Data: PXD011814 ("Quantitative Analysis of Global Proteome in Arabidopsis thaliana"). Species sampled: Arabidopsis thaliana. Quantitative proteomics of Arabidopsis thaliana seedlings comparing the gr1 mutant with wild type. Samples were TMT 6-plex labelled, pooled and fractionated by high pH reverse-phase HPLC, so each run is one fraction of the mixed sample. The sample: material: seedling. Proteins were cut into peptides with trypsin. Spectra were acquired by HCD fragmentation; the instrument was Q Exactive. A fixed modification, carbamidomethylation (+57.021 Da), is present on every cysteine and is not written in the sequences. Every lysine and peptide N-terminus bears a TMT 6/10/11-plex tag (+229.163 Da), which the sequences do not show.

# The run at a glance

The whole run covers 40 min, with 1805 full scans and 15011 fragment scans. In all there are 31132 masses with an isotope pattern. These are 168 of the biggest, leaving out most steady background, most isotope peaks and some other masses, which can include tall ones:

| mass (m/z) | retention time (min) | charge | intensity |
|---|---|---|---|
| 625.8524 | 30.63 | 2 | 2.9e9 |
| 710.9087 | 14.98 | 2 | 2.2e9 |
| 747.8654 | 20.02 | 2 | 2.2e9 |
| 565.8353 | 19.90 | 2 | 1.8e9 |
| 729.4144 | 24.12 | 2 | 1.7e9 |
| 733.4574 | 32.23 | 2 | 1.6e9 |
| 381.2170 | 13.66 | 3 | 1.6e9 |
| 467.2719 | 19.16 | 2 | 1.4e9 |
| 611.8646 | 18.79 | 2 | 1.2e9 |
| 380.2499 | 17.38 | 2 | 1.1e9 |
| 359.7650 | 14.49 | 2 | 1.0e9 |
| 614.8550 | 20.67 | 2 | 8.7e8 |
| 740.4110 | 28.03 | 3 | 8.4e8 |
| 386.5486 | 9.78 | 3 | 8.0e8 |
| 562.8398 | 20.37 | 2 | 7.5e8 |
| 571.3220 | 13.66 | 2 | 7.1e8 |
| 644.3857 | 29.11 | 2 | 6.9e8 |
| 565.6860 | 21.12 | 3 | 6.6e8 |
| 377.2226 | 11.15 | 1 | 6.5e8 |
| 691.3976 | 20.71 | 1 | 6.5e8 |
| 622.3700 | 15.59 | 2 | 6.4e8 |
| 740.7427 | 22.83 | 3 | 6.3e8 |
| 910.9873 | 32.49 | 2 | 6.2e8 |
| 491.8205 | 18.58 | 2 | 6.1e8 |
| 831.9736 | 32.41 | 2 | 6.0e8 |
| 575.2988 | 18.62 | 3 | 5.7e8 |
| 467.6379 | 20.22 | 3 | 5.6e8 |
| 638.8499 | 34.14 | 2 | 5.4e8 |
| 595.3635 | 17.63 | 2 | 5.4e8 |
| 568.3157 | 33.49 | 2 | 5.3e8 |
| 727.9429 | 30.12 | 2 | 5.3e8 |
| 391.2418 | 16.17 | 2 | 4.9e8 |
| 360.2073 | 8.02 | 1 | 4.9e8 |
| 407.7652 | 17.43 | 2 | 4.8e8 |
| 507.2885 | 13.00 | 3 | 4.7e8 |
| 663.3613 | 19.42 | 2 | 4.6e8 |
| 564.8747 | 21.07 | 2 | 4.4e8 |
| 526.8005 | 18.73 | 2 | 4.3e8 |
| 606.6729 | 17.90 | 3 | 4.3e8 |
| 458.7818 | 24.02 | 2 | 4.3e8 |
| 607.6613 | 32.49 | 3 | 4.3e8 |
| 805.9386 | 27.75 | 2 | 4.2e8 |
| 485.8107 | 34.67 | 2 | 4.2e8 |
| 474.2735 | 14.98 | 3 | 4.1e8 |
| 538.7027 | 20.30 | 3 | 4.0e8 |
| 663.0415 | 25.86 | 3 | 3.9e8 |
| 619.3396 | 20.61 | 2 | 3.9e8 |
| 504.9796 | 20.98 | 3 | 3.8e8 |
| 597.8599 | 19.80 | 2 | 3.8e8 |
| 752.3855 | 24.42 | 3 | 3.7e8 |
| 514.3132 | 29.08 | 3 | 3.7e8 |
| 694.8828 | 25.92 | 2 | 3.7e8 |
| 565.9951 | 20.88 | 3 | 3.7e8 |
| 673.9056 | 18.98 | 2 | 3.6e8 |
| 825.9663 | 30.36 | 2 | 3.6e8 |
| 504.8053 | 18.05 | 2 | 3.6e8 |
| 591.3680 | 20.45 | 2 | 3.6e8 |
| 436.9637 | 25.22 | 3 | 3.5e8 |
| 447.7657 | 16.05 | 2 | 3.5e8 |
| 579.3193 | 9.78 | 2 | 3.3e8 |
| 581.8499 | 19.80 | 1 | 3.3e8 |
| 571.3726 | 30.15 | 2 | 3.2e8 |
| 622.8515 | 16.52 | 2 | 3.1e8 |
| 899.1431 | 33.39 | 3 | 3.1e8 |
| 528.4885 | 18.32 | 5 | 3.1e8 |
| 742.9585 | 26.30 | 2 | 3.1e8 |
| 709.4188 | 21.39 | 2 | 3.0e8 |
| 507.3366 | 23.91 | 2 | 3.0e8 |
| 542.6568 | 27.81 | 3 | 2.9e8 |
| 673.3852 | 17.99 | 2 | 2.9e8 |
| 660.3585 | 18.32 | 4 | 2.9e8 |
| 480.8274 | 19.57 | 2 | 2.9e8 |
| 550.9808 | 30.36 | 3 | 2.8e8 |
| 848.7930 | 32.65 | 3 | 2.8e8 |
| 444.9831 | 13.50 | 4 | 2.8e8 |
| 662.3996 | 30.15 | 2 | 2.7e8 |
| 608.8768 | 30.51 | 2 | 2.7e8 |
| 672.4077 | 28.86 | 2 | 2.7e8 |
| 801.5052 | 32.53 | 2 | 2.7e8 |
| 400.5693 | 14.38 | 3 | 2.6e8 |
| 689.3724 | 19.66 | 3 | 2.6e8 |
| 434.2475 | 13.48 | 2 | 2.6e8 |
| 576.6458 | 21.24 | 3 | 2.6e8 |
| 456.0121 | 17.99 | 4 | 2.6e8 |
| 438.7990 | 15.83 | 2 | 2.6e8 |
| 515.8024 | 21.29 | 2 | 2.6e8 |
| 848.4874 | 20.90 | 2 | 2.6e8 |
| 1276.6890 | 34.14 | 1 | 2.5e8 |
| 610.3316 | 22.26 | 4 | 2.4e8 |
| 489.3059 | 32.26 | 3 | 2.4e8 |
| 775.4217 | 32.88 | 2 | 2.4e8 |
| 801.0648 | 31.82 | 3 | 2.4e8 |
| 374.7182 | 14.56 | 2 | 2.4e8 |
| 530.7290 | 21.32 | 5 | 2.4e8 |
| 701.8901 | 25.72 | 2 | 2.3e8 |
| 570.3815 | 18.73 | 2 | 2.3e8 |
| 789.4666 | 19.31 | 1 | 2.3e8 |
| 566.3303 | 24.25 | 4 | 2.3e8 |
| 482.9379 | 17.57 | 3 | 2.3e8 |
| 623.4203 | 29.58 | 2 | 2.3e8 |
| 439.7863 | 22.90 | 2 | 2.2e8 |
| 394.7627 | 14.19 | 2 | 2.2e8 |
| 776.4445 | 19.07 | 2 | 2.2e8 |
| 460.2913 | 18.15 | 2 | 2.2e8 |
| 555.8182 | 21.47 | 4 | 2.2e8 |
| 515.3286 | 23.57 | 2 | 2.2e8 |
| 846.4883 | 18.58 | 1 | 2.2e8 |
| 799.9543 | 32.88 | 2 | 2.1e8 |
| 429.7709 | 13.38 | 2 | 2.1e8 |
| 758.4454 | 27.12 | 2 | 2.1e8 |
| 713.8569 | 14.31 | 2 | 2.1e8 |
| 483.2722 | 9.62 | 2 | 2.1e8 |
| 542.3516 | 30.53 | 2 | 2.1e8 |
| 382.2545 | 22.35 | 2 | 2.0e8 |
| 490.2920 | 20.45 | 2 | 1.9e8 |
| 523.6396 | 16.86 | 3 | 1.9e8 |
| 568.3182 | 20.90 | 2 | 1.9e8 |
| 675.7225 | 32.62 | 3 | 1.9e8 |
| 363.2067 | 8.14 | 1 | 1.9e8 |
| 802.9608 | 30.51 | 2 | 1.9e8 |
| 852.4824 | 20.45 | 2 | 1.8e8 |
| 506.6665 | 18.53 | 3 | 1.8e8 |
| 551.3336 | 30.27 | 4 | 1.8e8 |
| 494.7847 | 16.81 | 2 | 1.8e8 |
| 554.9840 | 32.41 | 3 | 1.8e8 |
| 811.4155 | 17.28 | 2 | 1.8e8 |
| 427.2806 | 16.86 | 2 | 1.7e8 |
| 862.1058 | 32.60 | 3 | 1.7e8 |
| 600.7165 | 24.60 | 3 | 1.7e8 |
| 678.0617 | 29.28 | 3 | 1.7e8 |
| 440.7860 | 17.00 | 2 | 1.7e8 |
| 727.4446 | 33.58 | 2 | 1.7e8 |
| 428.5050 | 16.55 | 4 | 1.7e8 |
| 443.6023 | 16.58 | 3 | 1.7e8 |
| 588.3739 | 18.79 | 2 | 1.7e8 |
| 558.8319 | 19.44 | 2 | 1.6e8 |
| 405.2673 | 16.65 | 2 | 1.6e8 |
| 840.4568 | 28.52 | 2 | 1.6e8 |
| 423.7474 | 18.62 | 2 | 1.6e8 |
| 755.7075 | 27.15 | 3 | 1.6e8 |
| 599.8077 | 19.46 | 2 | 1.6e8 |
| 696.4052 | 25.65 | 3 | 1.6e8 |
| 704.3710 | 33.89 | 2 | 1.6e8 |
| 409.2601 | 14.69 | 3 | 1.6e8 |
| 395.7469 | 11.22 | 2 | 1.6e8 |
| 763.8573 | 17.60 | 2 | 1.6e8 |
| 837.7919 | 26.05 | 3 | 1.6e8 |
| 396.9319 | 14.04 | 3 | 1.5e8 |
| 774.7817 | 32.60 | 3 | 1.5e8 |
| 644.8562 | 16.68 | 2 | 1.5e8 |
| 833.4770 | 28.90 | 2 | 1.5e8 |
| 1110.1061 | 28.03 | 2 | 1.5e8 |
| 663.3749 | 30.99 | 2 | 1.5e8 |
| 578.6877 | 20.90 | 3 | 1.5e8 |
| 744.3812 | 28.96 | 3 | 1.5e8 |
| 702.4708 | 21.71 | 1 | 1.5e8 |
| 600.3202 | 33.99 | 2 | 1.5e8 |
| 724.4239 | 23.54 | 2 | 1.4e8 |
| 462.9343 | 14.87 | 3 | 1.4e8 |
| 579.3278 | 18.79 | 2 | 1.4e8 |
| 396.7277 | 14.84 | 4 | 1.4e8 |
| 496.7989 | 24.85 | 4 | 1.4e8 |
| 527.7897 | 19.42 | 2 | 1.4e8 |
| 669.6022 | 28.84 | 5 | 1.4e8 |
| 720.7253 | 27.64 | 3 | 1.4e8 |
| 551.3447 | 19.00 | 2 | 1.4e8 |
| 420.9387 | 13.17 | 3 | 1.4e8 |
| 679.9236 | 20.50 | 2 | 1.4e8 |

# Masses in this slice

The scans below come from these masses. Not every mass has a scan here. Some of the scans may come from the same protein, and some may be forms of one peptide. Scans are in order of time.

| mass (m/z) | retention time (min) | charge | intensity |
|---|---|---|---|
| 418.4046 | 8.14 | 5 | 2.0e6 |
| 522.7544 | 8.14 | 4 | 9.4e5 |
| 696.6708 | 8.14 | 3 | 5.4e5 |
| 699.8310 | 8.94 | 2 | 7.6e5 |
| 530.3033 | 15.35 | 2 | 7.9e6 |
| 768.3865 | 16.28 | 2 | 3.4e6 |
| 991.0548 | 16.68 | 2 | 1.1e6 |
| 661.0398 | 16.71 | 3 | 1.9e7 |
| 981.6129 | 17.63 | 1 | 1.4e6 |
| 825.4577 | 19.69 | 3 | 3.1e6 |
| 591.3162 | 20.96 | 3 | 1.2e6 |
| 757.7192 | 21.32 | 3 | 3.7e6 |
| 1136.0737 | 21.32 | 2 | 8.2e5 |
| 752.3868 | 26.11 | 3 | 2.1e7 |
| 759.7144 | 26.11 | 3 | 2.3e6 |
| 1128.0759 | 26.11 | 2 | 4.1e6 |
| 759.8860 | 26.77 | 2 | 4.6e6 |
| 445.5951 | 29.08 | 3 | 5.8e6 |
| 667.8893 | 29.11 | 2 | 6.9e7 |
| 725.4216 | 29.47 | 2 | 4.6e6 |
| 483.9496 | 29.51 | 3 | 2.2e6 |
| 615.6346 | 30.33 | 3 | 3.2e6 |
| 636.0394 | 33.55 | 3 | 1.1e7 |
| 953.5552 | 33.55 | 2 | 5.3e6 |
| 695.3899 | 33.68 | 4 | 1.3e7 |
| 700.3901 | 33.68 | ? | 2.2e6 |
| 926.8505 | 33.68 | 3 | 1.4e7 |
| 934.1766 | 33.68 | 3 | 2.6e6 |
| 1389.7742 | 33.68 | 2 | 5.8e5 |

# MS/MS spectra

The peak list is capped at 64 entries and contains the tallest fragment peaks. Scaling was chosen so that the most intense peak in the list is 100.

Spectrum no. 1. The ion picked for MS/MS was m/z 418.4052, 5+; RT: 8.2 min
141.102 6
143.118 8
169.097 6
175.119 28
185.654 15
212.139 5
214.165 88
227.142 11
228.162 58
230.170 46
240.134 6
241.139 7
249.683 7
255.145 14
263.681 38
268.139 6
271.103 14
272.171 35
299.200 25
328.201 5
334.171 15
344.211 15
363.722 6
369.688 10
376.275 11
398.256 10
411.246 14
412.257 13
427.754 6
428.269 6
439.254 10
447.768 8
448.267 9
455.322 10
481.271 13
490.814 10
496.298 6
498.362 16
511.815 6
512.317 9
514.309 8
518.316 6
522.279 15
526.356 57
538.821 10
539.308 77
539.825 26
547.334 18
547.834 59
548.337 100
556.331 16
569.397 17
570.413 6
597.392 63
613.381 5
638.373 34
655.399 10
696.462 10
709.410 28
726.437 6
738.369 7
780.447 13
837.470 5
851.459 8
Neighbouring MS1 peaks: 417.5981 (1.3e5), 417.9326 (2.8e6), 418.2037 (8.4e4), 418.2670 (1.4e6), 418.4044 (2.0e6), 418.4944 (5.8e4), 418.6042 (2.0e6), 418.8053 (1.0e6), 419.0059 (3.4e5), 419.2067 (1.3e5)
Sequence: NHEGALHLNHAEQHHD
Certainty: highly likely
Protein: Cysteine proteinase inhibitor 6 (CYS6, Q8H0X6)
Fragment ions: 230.170 [cleaved tag] | 334.171 [b4²⁺] | 344.211 [b1] | 271.103 [y2] | 481.271 [b2] | 369.688 [b5²⁺] | 851.459 [b6] | 738.369 [b5] | 241.139 [b2²⁺]

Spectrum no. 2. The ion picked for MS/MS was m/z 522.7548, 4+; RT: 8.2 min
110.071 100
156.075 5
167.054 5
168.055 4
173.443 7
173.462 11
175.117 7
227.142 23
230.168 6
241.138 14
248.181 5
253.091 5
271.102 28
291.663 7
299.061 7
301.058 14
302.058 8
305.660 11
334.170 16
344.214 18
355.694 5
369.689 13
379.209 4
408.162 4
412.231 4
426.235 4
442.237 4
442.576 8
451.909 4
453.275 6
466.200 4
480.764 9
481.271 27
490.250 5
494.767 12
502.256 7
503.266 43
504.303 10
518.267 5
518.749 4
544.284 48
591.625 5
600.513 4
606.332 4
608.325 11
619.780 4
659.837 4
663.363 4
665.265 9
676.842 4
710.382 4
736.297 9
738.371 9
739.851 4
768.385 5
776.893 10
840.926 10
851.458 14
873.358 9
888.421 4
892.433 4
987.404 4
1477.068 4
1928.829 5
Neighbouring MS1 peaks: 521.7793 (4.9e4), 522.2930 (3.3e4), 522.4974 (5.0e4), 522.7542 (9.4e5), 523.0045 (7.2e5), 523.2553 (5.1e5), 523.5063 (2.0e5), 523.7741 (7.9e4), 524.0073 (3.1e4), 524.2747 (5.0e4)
The same neutral mass as scan 1, at another charge and at about the same time. The peaks in common include that scan's b1, b2, b2²⁺, b4²⁺, b5, b5²⁺, b6 and y2.
Sequence: NHEGALHLNHAEQHHD
Certainty: almost certain
Protein: Cysteine proteinase inhibitor 6 (CYS6, Q8H0X6)
Fragment ions: 110.071 [immonium H] | 271.102 [y2] | 481.271 [b2] | 344.214 [b1] | 334.170 [b4²⁺] | 851.458 [b6] | 241.138 [b2²⁺] | 369.689 [b5²⁺] | 494.767 [b7²⁺] | 608.325 [b9²⁺] | 305.660 [b3²⁺] | 776.893 [b12²⁺] | 840.926 [b13²⁺] | 736.297 [y6] | 738.371 [b5] | 873.358 [y7] | 665.265 [y5] | 453.275 [a2] | 230.168 [cleaved tag] | 253.091 [y2-H2O] | 768.385 [b12-NH3²⁺] | 518.267 [b12³⁺] | 739.851 [y13²⁺] | 379.209 [int(GALH)] | 408.162 [y3] | 710.382 [a5] | 987.404 [y8] | 676.842 [b10²⁺] | 426.235 [b6²⁺]

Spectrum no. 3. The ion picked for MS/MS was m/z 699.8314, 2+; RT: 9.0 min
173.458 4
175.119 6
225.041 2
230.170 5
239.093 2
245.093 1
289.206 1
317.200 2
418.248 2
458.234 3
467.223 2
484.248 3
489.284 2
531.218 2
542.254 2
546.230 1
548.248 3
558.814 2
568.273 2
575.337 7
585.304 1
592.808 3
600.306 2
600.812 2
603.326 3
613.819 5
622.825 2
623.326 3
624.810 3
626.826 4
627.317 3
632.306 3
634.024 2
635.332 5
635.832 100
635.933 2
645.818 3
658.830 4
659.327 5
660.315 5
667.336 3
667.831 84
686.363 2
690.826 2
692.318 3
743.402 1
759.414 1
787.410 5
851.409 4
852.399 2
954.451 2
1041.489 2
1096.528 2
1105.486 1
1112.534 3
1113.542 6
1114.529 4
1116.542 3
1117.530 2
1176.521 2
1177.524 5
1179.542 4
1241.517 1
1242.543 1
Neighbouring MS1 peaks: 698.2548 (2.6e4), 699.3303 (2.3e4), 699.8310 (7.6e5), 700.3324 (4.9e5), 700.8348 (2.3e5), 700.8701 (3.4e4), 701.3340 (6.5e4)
Sequence: STANM(+15.99)TPM(+15.99)ER
Certainty: highly likely
Protein: Ubiquitin carboxyl-terminal hydrolase 3 (UCH3, Q8GWE1)
Fragment ions: 667.831 [parent-CH4SO²⁺] | 175.119 [y1] | 230.170 [cleaved tag] | 787.410 [b6-CH4SO] | 851.409 [b6] | 484.248 [y4-CH4SO] | 603.326 [b4] | 548.248 [y4] | 489.284 [b3] | 317.200 [b1] | 690.826 [parent-H2O²⁺] | 418.248 [b2] | 531.218 [y4-NH3] | 686.363 [b5-CH4SO] | 289.206 [a1]

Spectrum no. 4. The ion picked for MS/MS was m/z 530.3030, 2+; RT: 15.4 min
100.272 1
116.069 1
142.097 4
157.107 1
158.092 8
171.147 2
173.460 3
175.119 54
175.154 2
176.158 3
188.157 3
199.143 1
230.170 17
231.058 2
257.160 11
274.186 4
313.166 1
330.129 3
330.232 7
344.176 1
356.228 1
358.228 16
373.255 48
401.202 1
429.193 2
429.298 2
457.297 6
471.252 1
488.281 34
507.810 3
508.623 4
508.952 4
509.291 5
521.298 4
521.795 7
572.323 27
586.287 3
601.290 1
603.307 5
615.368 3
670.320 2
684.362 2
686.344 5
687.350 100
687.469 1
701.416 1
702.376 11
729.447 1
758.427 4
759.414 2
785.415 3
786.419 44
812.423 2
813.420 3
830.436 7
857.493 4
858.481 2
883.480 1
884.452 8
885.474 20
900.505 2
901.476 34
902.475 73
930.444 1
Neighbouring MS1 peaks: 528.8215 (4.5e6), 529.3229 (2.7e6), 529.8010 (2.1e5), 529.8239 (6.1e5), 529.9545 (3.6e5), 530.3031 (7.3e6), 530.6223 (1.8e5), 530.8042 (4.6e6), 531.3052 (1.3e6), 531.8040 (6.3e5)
Sequence: QVDDVVR
Certainty: almost certain
Protein: Pentatricopeptide repeat-containing protein At4g16390, chloroplastic (P67, Q8GWE0)
Fragment ions: 687.350 [b4] | 175.119 [y1] | 373.255 [y3] | 786.419 [b5] | 488.281 [y4] | 572.323 [b3] | 230.170 [cleaved tag] | 358.228 [b1] | 702.376 [y6] | 257.160 [y2-NH3] | 158.092 [y1-NH3] | 330.232 [a1] | 457.297 [b2] | 603.307 [y5] | 758.427 [a5] | 274.186 [y2] | 521.298 [parent-H2O²⁺] | 330.129 [int(VDD)] | 586.287 [y5-NH3] | 231.058 [int(DD)] | 670.320 [b4-NH3] | 684.362 [y6-H2O] | 171.147 [int(VV-CO)] | 429.298 [a2] | 471.252 [y4-NH3] | 199.143 [int(VV)] | 356.228 [y3-NH3] | 157.107 [y1-H2O]

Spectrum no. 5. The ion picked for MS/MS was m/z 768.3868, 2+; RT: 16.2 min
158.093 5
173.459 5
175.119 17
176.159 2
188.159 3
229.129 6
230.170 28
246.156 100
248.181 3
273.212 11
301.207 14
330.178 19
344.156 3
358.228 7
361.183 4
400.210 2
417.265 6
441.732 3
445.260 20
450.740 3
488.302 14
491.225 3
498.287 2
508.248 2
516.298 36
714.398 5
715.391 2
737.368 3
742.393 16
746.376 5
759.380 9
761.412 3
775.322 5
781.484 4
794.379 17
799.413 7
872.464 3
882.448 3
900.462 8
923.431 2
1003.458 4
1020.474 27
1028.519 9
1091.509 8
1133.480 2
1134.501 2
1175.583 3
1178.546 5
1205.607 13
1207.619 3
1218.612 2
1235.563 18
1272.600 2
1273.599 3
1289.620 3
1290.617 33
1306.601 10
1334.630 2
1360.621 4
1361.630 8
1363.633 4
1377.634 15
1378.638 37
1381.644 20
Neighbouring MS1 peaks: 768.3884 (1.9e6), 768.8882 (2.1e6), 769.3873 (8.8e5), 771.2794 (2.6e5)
Sequence: AGSAPEGTQFDAR
Certainty: almost certain
Protein: Eukaryotic initiation factor 4A-1 (EIF4A1, P41376)
Fragment ions: 246.156 [y2] | 516.298 [b4] | 1290.617 [b11] | 230.170 [cleaved tag] | 1020.474 [y9] | 445.260 [b3] | 1235.563 [y12] | 794.379 [y7] | 175.119 [y1] | 742.393 [b6] | 301.207 [b1] | 488.302 [a4] | 273.212 [a1] | 1028.519 [b9] | 759.380 [parent-H2O²⁺] | 900.462 [b8] | 1091.509 [y10] | 799.413 [b7] | 358.228 [b2] | 229.129 [y2-NH3] | 417.265 [a3] | 1178.546 [y11] | 158.093 [y1-NH3] | 714.398 [a6] | 361.183 [y3] | 344.156 [y3-NH3] | 491.225 [y4-NH3] | 1273.599 [b11-NH3] | 1175.583 [b10] | 882.448 [b8-H2O] | 872.464 [a8] | 498.287 [b4-H2O] | 1272.600 [b11-H2O] | 508.248 [y4]

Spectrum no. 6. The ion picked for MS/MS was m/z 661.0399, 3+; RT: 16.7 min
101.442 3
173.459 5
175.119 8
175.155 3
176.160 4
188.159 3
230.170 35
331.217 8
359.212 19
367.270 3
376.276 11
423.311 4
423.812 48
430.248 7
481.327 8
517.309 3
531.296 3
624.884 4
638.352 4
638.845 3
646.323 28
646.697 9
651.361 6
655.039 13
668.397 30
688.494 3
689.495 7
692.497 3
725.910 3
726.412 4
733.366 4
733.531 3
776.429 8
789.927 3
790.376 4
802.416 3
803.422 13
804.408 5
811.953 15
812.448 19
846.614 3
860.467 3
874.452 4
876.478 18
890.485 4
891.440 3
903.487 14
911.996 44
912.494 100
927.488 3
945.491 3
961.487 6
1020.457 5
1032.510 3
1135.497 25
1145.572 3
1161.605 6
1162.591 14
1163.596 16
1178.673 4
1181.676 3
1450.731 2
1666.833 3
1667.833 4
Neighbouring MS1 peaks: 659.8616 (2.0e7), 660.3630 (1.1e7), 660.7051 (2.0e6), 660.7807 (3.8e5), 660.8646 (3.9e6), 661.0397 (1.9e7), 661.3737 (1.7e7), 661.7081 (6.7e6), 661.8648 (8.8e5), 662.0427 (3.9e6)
Sequence: EATDSGTEDLKK
Certainty: almost certain
Protein: Mitochondrial fission 1 protein A (FIS1A, Q9M1J1)
Fragment ions: 423.812 [y3²⁺] | 230.170 [cleaved tag] | 668.397 [y8²⁺] | 646.323 [b4] | 1135.497 [b9] | 359.212 [b1] | 812.448 [y11²⁺ M+1] | 811.953 [y11²⁺] | 655.039 [parent-H2O³⁺] | 803.422 [b11²⁺] | 376.276 [y1] | 776.429 [y10²⁺] | 481.327 [y4²⁺] | 331.217 [a1] | 430.248 [b2] | 1020.457 [b8] | 790.376 [b6] | 726.412 [y9²⁺ M+1] | 624.884 [y7²⁺] | 725.910 [y9²⁺] | 531.296 [b3] | 846.614 [y3] | 733.531 [y2] | 367.270 [y2²⁺]

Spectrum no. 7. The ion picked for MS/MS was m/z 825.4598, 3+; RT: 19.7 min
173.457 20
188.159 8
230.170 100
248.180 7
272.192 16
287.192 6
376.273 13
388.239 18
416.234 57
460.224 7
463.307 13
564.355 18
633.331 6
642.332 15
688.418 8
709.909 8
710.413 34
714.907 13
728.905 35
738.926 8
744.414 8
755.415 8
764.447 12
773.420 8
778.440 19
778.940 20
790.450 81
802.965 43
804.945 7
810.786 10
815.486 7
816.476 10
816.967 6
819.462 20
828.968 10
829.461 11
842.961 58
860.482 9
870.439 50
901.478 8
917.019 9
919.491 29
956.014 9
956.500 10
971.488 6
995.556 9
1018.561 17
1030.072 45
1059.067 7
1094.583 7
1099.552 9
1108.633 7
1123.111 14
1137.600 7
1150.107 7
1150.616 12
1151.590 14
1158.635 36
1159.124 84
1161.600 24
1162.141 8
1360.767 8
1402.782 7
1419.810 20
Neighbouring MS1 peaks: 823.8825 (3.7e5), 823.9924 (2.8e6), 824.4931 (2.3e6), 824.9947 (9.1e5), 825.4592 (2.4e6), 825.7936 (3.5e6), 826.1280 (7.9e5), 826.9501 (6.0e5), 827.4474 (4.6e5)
Sequence: GEPEIDTQKVEPETSK
Certainty: almost certain
Protein: Protein BOBBER 1 (BOB1, Q9LV09) (or a close relative)
Fragment ions: 230.170 [cleaved tag] | 790.450 [y5] | 842.961 [b11²⁺] | 416.234 [b2] | 870.439 [b6] | 1030.072 [y14²⁺] | 802.965 [y10²⁺] | 728.905 [b9²⁺] | 919.491 [y6] | 778.940 [b10²⁺ M+1] | 819.462 [parent-H2O³⁺] | 778.440 [b10²⁺] | 388.239 [a2] | 564.355 [y3] | 1018.561 [y7] | 642.332 [b4] | 463.307 [y2] | 376.273 [y1] | 956.014 [b13²⁺] | 860.482 [y11²⁺] | 1099.552 [b8] | 917.019 [y12²⁺] | 688.418 [y8²⁺] | 755.415 [b5] | 773.420 [y5-NH3] | 901.478 [y6-H2O] | 1094.583 [y15²⁺] | 287.192 [b1] | 971.488 [b7]

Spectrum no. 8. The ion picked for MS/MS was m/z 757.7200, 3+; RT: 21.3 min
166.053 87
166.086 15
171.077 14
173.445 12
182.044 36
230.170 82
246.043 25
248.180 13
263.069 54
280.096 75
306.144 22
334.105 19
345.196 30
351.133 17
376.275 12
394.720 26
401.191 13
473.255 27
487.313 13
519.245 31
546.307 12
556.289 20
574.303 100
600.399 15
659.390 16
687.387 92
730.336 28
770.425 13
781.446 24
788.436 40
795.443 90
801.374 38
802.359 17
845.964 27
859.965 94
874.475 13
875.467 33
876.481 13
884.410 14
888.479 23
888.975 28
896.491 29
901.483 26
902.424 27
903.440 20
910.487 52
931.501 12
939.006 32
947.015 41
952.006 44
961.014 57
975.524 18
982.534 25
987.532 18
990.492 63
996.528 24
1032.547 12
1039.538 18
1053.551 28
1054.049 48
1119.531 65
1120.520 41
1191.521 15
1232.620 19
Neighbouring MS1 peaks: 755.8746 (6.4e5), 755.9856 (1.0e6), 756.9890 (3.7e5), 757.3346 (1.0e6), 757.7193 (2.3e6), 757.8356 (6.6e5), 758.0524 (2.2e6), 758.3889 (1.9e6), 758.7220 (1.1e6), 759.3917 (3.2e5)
Sequence: DQTITSDEIKETTANM(+15.99)
Certainty: almost certain
Protein: Ferredoxin-thioredoxin reductase catalytic chain, chloroplastic (FTRC, Q9SJ89)
Fragment ions: 574.303 [b3] | 859.965 [b11²⁺] | 687.387 [b4] | 795.443 [b10²⁺] | 166.053 [y1] | 230.170 [cleaved tag] | 280.096 [y2] | 1119.531 [b8] | 990.492 [b7] | 961.014 [b13²⁺] | 263.069 [y2-NH3] | 910.487 [b12²⁺] | 1054.049 [b15²⁺ M+1] | 952.006 [b13-H2O²⁺] | 788.436 [b5] | 875.467 [b6] | 345.196 [b1] | 1053.551 [b15²⁺] | 473.255 [b2] | 901.483 [b12-H2O²⁺] | 996.528 [b14²⁺] | 556.289 [b3-H2O] | 334.105 [y3-NH3] | 1232.620 [b9] | 975.524 [y7-CH4SO] | 987.532 [b14-H2O²⁺] | 351.133 [y3] | 659.390 [a4] | 770.425 [b5-H2O] | 546.307 [a3]

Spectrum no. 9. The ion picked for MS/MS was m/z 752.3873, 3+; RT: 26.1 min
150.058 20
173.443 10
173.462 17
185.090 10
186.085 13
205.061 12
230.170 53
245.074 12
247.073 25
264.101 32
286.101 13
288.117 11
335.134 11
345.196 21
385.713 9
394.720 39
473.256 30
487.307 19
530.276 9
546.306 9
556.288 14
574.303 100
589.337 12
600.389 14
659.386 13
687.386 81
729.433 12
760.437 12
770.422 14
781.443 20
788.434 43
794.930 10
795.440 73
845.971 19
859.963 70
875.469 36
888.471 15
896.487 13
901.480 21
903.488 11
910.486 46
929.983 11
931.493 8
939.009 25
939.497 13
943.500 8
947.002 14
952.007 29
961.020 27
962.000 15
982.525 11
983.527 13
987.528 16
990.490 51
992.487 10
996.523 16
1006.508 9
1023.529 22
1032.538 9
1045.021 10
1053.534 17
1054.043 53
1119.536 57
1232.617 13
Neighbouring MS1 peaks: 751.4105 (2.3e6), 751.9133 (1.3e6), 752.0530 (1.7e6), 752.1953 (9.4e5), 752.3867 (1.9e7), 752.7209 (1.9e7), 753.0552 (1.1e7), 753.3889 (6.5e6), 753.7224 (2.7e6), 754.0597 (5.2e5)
Against scan 8, the neutral mass is about 16.00 Da lighter. Shared peaks include scan 8's b7, b8, b9, b10²⁺, b11²⁺, b12²⁺, b13²⁺ and b14²⁺. Moved by the same mass: scan 8's y1 to 150.058, y2 to 264.101, y3 to 335.134.
Sequence: DQTITSDEIKETTANM
Certainty: almost certain
Protein: Ferredoxin-thioredoxin reductase catalytic chain, chloroplastic (FTRC, Q9SJ89)
Fragment ions: 574.303 [b3] | 687.386 [b4] | 795.440 [b10²⁺] | 859.963 [b11²⁺] | 1119.536 [b8] | 230.170 [cleaved tag] | 990.490 [b7] | 910.486 [b12²⁺] | 788.434 [b5] | 875.469 [b6] | 264.101 [y2] | 473.256 [b2] | 952.007 [b13-H2O²⁺] | 961.020 [b13²⁺] | 247.073 [y2-NH3] | 1023.529 [y7] | 901.480 [b12-H2O²⁺] | 345.196 [b1] | 150.058 [y1] | 487.307 [int(KE)] | 987.528 [b14-H2O²⁺] | 996.523 [b14²⁺] | 556.288 [b3-H2O] | 600.389 [int(EIK)] | 770.422 [b5-H2O] | 659.386 [a4] | 186.085 [int(AN)] | 1232.617 [b9] | 729.433 [int(EIKE)] | 760.437 [a5] | 245.074 [int(DE)] | 335.134 [y3] | 546.306 [a3] | 1006.508 [y7-NH3]

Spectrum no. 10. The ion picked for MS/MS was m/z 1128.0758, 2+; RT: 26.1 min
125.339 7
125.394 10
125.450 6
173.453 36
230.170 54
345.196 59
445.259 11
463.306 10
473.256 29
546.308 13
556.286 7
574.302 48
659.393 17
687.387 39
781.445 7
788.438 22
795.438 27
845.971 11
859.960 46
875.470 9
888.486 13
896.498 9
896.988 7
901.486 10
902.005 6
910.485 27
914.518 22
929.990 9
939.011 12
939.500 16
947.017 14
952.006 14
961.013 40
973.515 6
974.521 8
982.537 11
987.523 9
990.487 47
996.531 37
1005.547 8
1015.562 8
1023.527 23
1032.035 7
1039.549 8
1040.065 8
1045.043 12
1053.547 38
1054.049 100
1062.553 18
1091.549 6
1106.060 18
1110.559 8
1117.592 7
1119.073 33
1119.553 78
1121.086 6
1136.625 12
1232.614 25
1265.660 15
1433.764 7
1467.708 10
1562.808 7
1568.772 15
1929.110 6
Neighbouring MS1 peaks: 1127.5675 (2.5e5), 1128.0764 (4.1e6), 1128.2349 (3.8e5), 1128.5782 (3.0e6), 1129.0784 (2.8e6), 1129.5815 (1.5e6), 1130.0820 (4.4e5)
The same neutral mass as scan 9, at another charge and at about the same time. The peaks in common include scan 9's b8, b9, b10²⁺, b11²⁺, b12²⁺, b13²⁺, b14²⁺ and y7.
Sequence: DQTITSDEIKETTANM
Certainty: almost certain
Protein: Ferredoxin-thioredoxin reductase catalytic chain, chloroplastic (FTRC, Q9SJ89)
Fragment ions: 1119.553 [b8] | 345.196 [b1] | 230.170 [cleaved tag] | 574.302 [b3] | 990.487 [b7] | 859.960 [b11²⁺] | 961.013 [b13²⁺] | 687.387 [b4] | 1053.547 [b15²⁺] | 996.531 [b14²⁺] | 1119.073 [parent-H2O²⁺] | 473.256 [b2] | 795.438 [b10²⁺] | 910.485 [b12²⁺] | 1232.614 [b9] | 1023.527 [y7] | 788.438 [b5] | 659.393 [a4] | 1265.660 [y9] | 1568.772 [y12] | 952.006 [b13-H2O²⁺] | 546.308 [a3] | 1045.043 [b15-NH3²⁺] | 1136.625 [y8] | 445.259 [a2] | 901.486 [b12-H2O²⁺] | 1467.708 [y11] | 987.523 [b14-H2O²⁺] | 875.470 [b6] | 556.286 [b3-H2O]

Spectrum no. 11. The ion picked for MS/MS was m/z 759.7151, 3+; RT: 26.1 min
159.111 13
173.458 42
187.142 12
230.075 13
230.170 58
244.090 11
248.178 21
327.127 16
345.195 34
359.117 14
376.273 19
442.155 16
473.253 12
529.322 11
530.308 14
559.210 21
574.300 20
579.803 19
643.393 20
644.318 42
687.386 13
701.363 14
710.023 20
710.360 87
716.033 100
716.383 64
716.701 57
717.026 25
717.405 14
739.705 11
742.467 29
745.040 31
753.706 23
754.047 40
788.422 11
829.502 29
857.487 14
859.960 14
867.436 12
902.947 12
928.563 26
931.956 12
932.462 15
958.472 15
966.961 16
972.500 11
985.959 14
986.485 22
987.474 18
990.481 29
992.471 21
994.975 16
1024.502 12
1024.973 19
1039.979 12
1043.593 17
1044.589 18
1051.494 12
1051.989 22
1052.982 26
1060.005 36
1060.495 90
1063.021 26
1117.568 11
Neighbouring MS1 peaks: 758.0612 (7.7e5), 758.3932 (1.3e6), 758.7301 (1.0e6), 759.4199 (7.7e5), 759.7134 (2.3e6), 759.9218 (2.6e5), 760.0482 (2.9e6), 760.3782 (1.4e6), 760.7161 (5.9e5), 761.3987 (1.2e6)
Sequence: none found

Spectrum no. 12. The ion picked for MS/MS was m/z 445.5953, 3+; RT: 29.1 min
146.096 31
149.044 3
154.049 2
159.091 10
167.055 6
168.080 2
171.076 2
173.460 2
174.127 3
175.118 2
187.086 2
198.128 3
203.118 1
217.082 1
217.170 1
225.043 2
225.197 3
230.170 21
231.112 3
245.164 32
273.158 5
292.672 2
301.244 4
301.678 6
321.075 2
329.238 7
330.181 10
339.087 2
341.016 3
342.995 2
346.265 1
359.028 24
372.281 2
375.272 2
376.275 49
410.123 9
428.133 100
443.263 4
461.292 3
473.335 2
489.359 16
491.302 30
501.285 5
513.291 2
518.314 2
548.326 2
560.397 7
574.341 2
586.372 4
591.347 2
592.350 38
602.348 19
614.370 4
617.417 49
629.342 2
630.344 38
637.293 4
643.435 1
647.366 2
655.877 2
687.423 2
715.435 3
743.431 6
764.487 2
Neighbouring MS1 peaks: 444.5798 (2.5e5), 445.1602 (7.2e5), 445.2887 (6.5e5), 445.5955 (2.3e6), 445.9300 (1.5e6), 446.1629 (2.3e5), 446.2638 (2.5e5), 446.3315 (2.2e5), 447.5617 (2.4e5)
Sequence: VDWLTDK
Certainty: highly likely
Protein: Eukaryotic initiation factor 4A-1 (EIF4A1, P41376) (or a close relative)
Fragment ions: 376.275 [y1] | 592.350 [y3] | 630.344 [b3] | 491.302 [y2] | 230.170 [cleaved tag] | 602.348 [a3] | 159.091 [immonium W] | 329.238 [b1] | 743.431 [b4] | 301.244 [a1] | 715.435 [a4] | 574.341 [y3-H2O] | 687.423 [y4-H2O]

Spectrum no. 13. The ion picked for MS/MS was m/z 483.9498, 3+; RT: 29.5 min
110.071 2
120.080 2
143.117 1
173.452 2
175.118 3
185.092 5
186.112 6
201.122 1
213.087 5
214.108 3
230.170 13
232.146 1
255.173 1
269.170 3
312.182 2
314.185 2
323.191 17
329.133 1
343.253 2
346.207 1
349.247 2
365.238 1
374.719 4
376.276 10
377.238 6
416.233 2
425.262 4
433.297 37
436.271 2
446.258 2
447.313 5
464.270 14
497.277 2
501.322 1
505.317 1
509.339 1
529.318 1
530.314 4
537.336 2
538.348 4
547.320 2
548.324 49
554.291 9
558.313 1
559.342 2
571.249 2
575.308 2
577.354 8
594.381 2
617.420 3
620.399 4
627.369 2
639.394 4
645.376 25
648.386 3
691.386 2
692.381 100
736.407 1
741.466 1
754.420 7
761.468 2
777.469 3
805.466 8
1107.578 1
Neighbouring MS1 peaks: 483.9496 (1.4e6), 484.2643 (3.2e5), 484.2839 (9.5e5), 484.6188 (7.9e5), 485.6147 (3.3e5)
Sequence: FSIDLPDGK
Certainty: almost certain
Protein: Homogentisate 1,2-dioxygenase (HGO, Q9ZRA2)
Fragment ions: 692.381 [b4] | 548.324 [y3] | 433.297 [y2] | 645.376 [y4] | 323.191 [y4²⁺] | 464.270 [b2] | 230.170 [cleaved tag] | 376.276 [y1] | 805.466 [b5] | 577.354 [b3] | 377.238 [b1] | 213.087 [int(PD)] | 185.092 [int(PD-CO)] | 530.314 [y3-H2O] | 777.469 [a5] | 627.369 [y4-H2O] | 436.271 [a2] | 446.258 [b2-H2O] | 559.342 [b3-H2O] | 349.247 [a1] | 314.185 [y4-H2O²⁺] | 120.080 [immonium F] | 201.122 [int(SI)]

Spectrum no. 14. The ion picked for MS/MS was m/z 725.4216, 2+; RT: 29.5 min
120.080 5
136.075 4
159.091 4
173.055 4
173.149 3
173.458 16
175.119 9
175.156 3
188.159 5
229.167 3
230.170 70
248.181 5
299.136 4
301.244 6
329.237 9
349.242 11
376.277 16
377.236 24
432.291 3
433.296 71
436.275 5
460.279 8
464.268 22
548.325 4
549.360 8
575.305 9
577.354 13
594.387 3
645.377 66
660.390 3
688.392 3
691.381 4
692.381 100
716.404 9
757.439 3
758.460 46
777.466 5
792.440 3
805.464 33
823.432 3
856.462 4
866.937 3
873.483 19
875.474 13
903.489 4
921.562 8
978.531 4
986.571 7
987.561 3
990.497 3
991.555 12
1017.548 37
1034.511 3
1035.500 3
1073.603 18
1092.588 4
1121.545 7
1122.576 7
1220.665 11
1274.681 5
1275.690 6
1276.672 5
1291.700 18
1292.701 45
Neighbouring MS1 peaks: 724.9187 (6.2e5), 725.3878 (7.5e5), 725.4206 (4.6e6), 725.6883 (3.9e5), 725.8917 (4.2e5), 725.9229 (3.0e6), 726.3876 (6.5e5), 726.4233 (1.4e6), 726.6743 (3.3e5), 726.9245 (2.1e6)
The same neutral mass as scan 13, in a different charge state and at about the same time. The peaks in common include scan 13's b2, b3, b4, b5, y1, y2, y3 and y4.
Sequence: FSIDLPDGK
Certainty: almost certain
Protein: Homogentisate 1,2-dioxygenase (HGO, Q9ZRA2)
Fragment ions: 692.381 [b4] | 433.296 [y2] | 230.170 [cleaved tag] | 645.377 [y4] | 758.460 [y5] | 1017.548 [b7] | 805.464 [b5] | 377.236 [b1] | 464.268 [b2] | 873.483 [y6] | 1073.603 [y8] | 376.277 [y1] | 577.354 [b3] | 349.242 [a1] | 549.360 [a3] | 986.571 [y7] | 120.080 [immonium F] | 777.466 [a5] | 436.275 [a2] | 548.325 [y3] | 856.462 [y6-NH3] | 173.055 [int(DG)]

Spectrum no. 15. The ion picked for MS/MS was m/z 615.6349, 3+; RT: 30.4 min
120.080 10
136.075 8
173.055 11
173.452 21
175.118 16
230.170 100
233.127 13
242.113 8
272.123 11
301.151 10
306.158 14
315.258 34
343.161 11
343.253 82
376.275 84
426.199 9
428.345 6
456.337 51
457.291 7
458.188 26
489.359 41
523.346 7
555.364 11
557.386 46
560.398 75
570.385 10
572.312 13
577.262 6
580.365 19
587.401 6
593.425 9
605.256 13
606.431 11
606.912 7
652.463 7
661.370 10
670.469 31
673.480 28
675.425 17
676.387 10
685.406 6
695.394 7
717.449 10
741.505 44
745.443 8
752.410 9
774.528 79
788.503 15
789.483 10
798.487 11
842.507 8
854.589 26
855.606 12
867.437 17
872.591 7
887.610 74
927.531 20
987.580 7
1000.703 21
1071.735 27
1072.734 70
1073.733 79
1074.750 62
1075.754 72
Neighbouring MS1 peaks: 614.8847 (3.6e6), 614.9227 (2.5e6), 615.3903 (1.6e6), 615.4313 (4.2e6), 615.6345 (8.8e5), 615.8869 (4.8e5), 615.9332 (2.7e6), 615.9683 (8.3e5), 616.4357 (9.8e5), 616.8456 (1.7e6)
Sequence: no confident match

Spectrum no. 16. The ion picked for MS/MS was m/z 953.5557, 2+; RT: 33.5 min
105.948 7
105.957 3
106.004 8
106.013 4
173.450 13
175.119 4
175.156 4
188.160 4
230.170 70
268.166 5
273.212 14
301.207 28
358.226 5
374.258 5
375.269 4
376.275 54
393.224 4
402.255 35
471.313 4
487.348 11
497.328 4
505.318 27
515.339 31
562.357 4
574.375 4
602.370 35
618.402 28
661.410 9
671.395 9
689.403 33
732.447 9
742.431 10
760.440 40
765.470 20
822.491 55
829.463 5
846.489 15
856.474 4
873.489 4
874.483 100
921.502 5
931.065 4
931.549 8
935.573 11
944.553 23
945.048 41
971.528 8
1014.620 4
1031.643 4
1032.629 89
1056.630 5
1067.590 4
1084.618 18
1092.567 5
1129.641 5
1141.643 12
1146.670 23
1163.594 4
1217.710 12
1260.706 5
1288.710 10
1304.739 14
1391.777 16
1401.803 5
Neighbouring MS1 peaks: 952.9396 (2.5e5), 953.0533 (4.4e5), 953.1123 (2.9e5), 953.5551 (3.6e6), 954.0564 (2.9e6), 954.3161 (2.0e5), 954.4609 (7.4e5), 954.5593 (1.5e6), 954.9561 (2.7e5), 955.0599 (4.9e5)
Sequence: ATLSSANPLGFLEK
Certainty: almost certain
Protein: Protein BOBBER 1 (BOB1, Q9LV09)
Fragment ions: 874.483 [b7] | 1032.629 [y7] | 230.170 [cleaved tag] | 822.491 [y5] | 376.275 [y1] | 945.048 [parent-NH3²⁺] | 760.440 [b6] | 602.370 [b4] | 402.255 [b2] | 689.403 [b5] | 515.339 [b3] | 301.207 [b1] | 618.402 [y3] | 505.318 [y2] | 944.553 [parent-H2O²⁺] | 1146.670 [y8] | 765.470 [y4] | 1084.618 [b9] | 1391.777 [y11] | 846.489 [a7] | 273.212 [a1] | 1304.739 [y10] | 1217.710 [y9] | 1141.643 [b10] | 487.348 [a3] | 935.573 [y6] | 1288.710 [b11] | 742.431 [b6-H2O] | 732.447 [a6] | 671.395 [b5-H2O] | 661.410 [a5] | 971.528 [b8] | 1401.803 [b12] | 1056.630 [a9] | 374.258 [a2] | 1260.706 [a11] | 1129.641 [y8-NH3] | 268.166 [int(PLG)] | 497.328 [b3-H2O] | 856.474 [b7-H2O] | 574.375 [a4] | 1014.620 [y7-H2O] | 1067.590 [b9-NH3]

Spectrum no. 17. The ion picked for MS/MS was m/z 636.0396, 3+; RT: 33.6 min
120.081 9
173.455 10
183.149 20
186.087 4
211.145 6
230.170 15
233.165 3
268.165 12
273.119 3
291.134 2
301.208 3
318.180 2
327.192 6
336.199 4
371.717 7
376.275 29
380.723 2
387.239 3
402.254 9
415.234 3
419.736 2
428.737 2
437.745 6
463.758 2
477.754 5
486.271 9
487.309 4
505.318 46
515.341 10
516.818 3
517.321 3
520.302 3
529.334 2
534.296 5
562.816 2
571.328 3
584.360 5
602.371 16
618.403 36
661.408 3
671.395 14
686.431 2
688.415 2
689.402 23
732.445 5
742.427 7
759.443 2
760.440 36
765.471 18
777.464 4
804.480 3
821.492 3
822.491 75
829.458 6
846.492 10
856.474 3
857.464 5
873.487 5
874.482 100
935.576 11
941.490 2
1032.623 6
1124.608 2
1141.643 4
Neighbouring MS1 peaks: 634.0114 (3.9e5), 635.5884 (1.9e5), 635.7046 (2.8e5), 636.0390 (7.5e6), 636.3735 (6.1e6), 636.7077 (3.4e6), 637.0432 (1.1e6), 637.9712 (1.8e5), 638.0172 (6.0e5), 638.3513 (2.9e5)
Same neutral mass as scan 16, at another charge and at about the same time. Shared peaks include that scan's b10, y1, y2, y3, y4, y5, y6 and y7.
Sequence: ATLSSANPLGFLEK
Certainty: almost certain
Protein: Protein BOBBER 1 (BOB1, Q9LV09)
Fragment ions: 874.482 [b7] | 822.491 [y5] | 505.318 [y2] | 760.440 [b6] | 618.403 [y3] | 376.275 [y1] | 689.402 [b5] | 183.149 [int(PL-CO)] | 765.471 [y4] | 602.371 [b4] | 230.170 [cleaved tag] | 671.395 [b5-H2O] | 268.165 [int(PLG)] | 935.576 [y6] | 846.492 [a7] | 515.341 [b3] | 120.081 [immonium F] | 402.254 [b2] | 742.427 [b6-H2O] | 1032.623 [y7] | 211.145 [int(PL)] | 857.464 [b7-NH3] | 732.445 [a6] | 584.360 [b4-H2O] | 487.309 [y2-H2O] | 1141.643 [b10] | 186.087 [int(AN)] | 856.474 [b7-H2O] | 517.321 [y7²⁺ M+1] | 516.818 [y7²⁺] | 415.234 [int(PLGF)] | 273.119 [int(SAN)] | 301.208 [b1] | 804.480 [y5-H2O] | 661.408 [a5] | 318.180 [int(LGF)] | 1124.608 [b10-NH3]

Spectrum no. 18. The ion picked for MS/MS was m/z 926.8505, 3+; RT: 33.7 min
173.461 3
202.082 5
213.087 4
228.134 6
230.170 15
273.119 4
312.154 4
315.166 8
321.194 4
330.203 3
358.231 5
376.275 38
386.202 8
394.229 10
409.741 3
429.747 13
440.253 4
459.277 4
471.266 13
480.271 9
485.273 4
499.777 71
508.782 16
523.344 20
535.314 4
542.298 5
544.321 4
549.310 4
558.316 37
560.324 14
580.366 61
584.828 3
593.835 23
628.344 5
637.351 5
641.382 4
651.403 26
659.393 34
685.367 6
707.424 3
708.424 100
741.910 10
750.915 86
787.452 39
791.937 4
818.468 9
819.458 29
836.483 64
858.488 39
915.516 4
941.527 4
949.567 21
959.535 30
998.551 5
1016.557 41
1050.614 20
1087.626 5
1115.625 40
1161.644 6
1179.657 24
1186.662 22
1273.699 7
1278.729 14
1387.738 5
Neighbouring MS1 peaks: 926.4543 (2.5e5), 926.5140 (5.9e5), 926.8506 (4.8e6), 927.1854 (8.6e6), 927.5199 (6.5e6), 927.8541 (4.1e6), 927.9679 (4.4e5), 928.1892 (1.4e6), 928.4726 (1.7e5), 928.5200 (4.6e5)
Sequence: QTTVQATGVASNLVETIQGAGFK
Certainty: almost certain
Protein: hypothetical protein (AXX17_At5g14380, A0A384L8F9)
Fragment ions: 708.424 [y5] | 836.483 [y6] | 580.366 [y3] | 1016.557 [b8] | 1115.625 [b9] | 787.452 [b5] | 858.488 [b6] | 376.275 [y1] | 659.393 [b4] | 959.535 [b7] | 819.458 [y6-NH3] | 651.403 [y4] | 1179.657 [y9] | 1186.662 [b10] | 949.567 [y7] | 523.344 [y2] | 1050.614 [y8] | 230.170 [cleaved tag] | 1278.729 [y10] | 560.324 [b3] | 315.166 [int(SNL)] | 386.202 [int(ASNL)] | 1273.699 [b11] | 228.134 [int(VQ)] | 1161.644 [y9-H2O] | 1387.738 [b12] | 202.082 [int(SN)] | 998.551 [b8-H2O] | 1087.626 [a9] | 358.231 [b1] | 273.119 [int(ASN)] | 459.277 [b2] | 641.382 [b4-H2O] | 941.527 [b7-H2O]

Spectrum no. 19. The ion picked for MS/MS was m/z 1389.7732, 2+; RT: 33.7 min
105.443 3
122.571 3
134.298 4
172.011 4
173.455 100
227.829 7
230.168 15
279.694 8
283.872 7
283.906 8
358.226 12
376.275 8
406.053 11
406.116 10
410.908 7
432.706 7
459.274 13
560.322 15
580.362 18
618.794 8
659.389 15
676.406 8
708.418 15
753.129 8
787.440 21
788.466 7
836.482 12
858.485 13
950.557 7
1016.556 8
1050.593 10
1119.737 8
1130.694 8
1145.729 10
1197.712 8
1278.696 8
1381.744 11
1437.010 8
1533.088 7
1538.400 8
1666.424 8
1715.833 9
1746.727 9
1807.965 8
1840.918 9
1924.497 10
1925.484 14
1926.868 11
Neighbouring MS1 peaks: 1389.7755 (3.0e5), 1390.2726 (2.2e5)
Same neutral mass as scan 18, in a different charge state and at about the same time. Shared peaks include scan 18's b4, b5, b6, b8, y1, y3, y5 and y6.
Sequence: QTTVQATGVASNLVETIQGAGFK
Certainty: almost certain
Protein: hypothetical protein (AXX17_At5g14380, A0A384L8F9)
Fragment ions: 787.440 [b5] | 580.362 [y3] | 560.322 [b3] | 708.418 [y5] | 230.168 [cleaved tag] | 659.389 [b4] | 858.485 [b6] | 459.274 [b2] | 836.482 [y6] | 358.226 [b1] | 376.275 [y1] | 1016.556 [b8]

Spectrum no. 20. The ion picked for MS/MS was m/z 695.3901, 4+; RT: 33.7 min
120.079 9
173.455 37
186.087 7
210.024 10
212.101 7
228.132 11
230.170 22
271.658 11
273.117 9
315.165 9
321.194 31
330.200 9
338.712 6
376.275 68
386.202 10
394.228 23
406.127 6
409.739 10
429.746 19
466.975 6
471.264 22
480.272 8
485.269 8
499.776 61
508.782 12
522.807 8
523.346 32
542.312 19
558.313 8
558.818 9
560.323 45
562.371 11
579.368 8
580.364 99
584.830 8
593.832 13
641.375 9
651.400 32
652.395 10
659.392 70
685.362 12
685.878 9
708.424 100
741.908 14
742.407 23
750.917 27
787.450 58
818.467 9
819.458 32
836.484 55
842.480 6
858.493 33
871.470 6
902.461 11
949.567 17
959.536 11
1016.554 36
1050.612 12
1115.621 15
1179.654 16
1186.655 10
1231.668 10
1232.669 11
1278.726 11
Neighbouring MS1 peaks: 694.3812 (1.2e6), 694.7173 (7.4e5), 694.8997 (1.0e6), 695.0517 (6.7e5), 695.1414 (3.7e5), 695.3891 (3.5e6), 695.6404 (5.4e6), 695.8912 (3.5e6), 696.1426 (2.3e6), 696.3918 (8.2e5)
The same neutral mass as scan 19, in a different charge state and at about the same time. Recurring here: scan 19's b4, b5, b6, b8, y1, y3, y5 and y6.
Sequence: QTTVQATGVASNLVETIQGAGFK
Certainty: almost certain
Protein: hypothetical protein (AXX17_At5g14380, A0A384L8F9)
Fragment ions: 708.424 [y5] | 580.364 [y3] | 659.392 [b4] | 376.275 [y1] | 787.450 [b5] | 836.484 [y6] | 560.323 [b3] | 1016.554 [b8] | 858.493 [b6] | 651.400 [y4] | 523.346 [y2] | 819.458 [y6-NH3] | 230.170 [cleaved tag] | 542.312 [b3-H2O] | 949.567 [y7] | 1179.654 [y9] | 1115.621 [b9] | 1050.612 [y8] | 228.132 [int(VQ)] | 959.536 [b7] | 1278.726 [y10] | 386.202 [int(ASNL)] | 1186.655 [b10] | 273.117 [int(ASN)] | 641.375 [b4-H2O] | 315.165 [int(SNL)] | 120.079 [immonium F] | 186.087 [int(QG)]

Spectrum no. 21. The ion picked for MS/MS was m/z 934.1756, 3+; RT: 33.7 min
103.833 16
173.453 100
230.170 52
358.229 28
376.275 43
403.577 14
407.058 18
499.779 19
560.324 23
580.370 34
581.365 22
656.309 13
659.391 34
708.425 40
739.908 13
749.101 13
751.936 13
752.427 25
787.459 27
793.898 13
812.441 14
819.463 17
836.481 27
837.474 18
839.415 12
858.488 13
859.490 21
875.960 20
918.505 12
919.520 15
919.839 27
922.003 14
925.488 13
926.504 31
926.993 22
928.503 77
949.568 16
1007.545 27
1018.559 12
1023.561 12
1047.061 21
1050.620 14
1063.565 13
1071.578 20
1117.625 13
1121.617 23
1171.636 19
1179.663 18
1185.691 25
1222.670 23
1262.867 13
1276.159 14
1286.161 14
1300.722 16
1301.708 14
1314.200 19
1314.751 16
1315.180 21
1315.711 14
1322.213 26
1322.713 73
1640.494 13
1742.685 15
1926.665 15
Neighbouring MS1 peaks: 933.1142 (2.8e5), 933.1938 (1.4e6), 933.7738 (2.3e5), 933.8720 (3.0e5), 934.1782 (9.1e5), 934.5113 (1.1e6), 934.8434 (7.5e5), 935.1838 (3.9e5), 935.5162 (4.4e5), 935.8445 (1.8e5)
Compared with scan 19, this peptide measures about 21.97 Da heavier. Shared peaks include scan 19's b1, b3, b4, b6, y1, y3, y5 and y6.
Sequence: QTTVQATGVASNLVETIQGAGFK + a sodium ion in place of a proton (+21.982 Da) (site open)
Certainty: highly likely
Protein: hypothetical protein (AXX17_At5g14380, A0A384L8F9)
Fragment ions: 928.503 [parent-NH3³⁺] | 230.170 [cleaved tag] | 376.275 [y1] | 708.425 [y5] | 580.370 [y3] | 659.391 [b4] | 358.229 [b1] | 787.459 [b5] | 836.481 [y6] | 1007.545 [y18²⁺] | 560.324 [b3] | 1071.578 [y19²⁺] | 1171.636 [y21²⁺] | 819.463 [y6-NH3] | 949.568 [y7] | 1300.722 [y10] | 1050.620 [y8] | 858.488 [b6]

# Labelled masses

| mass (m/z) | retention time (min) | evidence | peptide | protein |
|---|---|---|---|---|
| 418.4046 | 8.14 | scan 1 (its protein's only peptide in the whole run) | NHEGALHLNHAEQHHD | CYS6 (rests on one peptide) |
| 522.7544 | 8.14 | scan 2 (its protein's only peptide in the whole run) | NHEGALHLNHAEQHHD | CYS6 (rests on one peptide) |
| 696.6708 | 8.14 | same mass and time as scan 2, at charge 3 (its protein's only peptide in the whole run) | NHEGALHLNHAEQHHD | CYS6 (rests on one peptide) |
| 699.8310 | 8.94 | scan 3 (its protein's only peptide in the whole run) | STANM(+15.99)TPM(+15.99)ER | UCH3 (rests on one peptide) |
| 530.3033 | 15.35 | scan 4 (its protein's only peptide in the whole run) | QVDDVVR | P67 (rests on one peptide) |
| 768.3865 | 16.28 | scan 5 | AGSAPEGTQFDAR | EIF4A1 |
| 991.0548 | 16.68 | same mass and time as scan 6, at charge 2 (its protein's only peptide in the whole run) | EATDSGTEDLKK | FIS1A (rests on one peptide) |
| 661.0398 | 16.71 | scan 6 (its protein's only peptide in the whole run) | EATDSGTEDLKK | FIS1A (rests on one peptide) |
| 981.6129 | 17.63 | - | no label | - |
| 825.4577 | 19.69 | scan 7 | GEPEIDTQKVEPETSK | BOB1 (or a close relative) |
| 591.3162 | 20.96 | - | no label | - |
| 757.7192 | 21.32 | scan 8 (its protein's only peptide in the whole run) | DQTITSDEIKETTANM(+15.99) | FTRC (rests on one peptide) |
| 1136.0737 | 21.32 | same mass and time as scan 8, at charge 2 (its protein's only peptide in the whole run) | DQTITSDEIKETTANM(+15.99) | FTRC (rests on one peptide) |
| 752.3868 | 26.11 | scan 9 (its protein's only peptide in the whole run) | DQTITSDEIKETTANM | FTRC (rests on one peptide) |
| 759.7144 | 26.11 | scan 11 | no label | - |
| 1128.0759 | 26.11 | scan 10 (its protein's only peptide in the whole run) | DQTITSDEIKETTANM | FTRC (rests on one peptide) |
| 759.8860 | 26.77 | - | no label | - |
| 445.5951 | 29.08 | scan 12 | VDWLTDK | EIF4A1 (or a close relative) |
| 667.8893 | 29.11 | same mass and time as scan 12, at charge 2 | VDWLTDK | EIF4A1 (or a close relative) |
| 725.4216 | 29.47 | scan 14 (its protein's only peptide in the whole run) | FSIDLPDGK | HGO (rests on one peptide) |
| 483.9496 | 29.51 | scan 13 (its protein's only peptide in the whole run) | FSIDLPDGK | HGO (rests on one peptide) |
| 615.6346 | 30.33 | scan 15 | no label | - |
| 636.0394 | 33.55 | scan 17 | ATLSSANPLGFLEK | BOB1 |
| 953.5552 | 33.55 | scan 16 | ATLSSANPLGFLEK | BOB1 |
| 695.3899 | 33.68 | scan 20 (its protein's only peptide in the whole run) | QTTVQATGVASNLVETIQGAGFK | hypothetical protein (A0A384L8F9) (rests on one peptide) |
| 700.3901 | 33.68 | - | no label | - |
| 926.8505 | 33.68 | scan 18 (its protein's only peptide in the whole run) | QTTVQATGVASNLVETIQGAGFK | hypothetical protein (A0A384L8F9) (rests on one peptide) |
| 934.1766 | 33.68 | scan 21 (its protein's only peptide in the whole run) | QTTVQATGVASNLVETIQGAGFK, carrying a sodium ion in place of a proton (+21.982 Da) at an undetermined site | hypothetical protein (A0A384L8F9) (rests on one peptide) |
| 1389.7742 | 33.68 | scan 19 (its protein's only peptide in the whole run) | QTTVQATGVASNLVETIQGAGFK | hypothetical protein (A0A384L8F9) (rests on one peptide) |

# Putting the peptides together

- Scans 5 and 12: 2 peptides of Eukaryotic initiation factor 4A-1 (EIF4A1, P41376). These scans cover residues 2-14 and 291-297 of its 412 residues. 1 of the peptides could also come from a close relative.
- Scans 7, 16 and 17: 2 peptides of Protein BOBBER 1 (BOB1, Q9LV09). These scans cover residues 23-36 and 233-248 of its 304 residues. 1 of the peptides could also come from a close relative.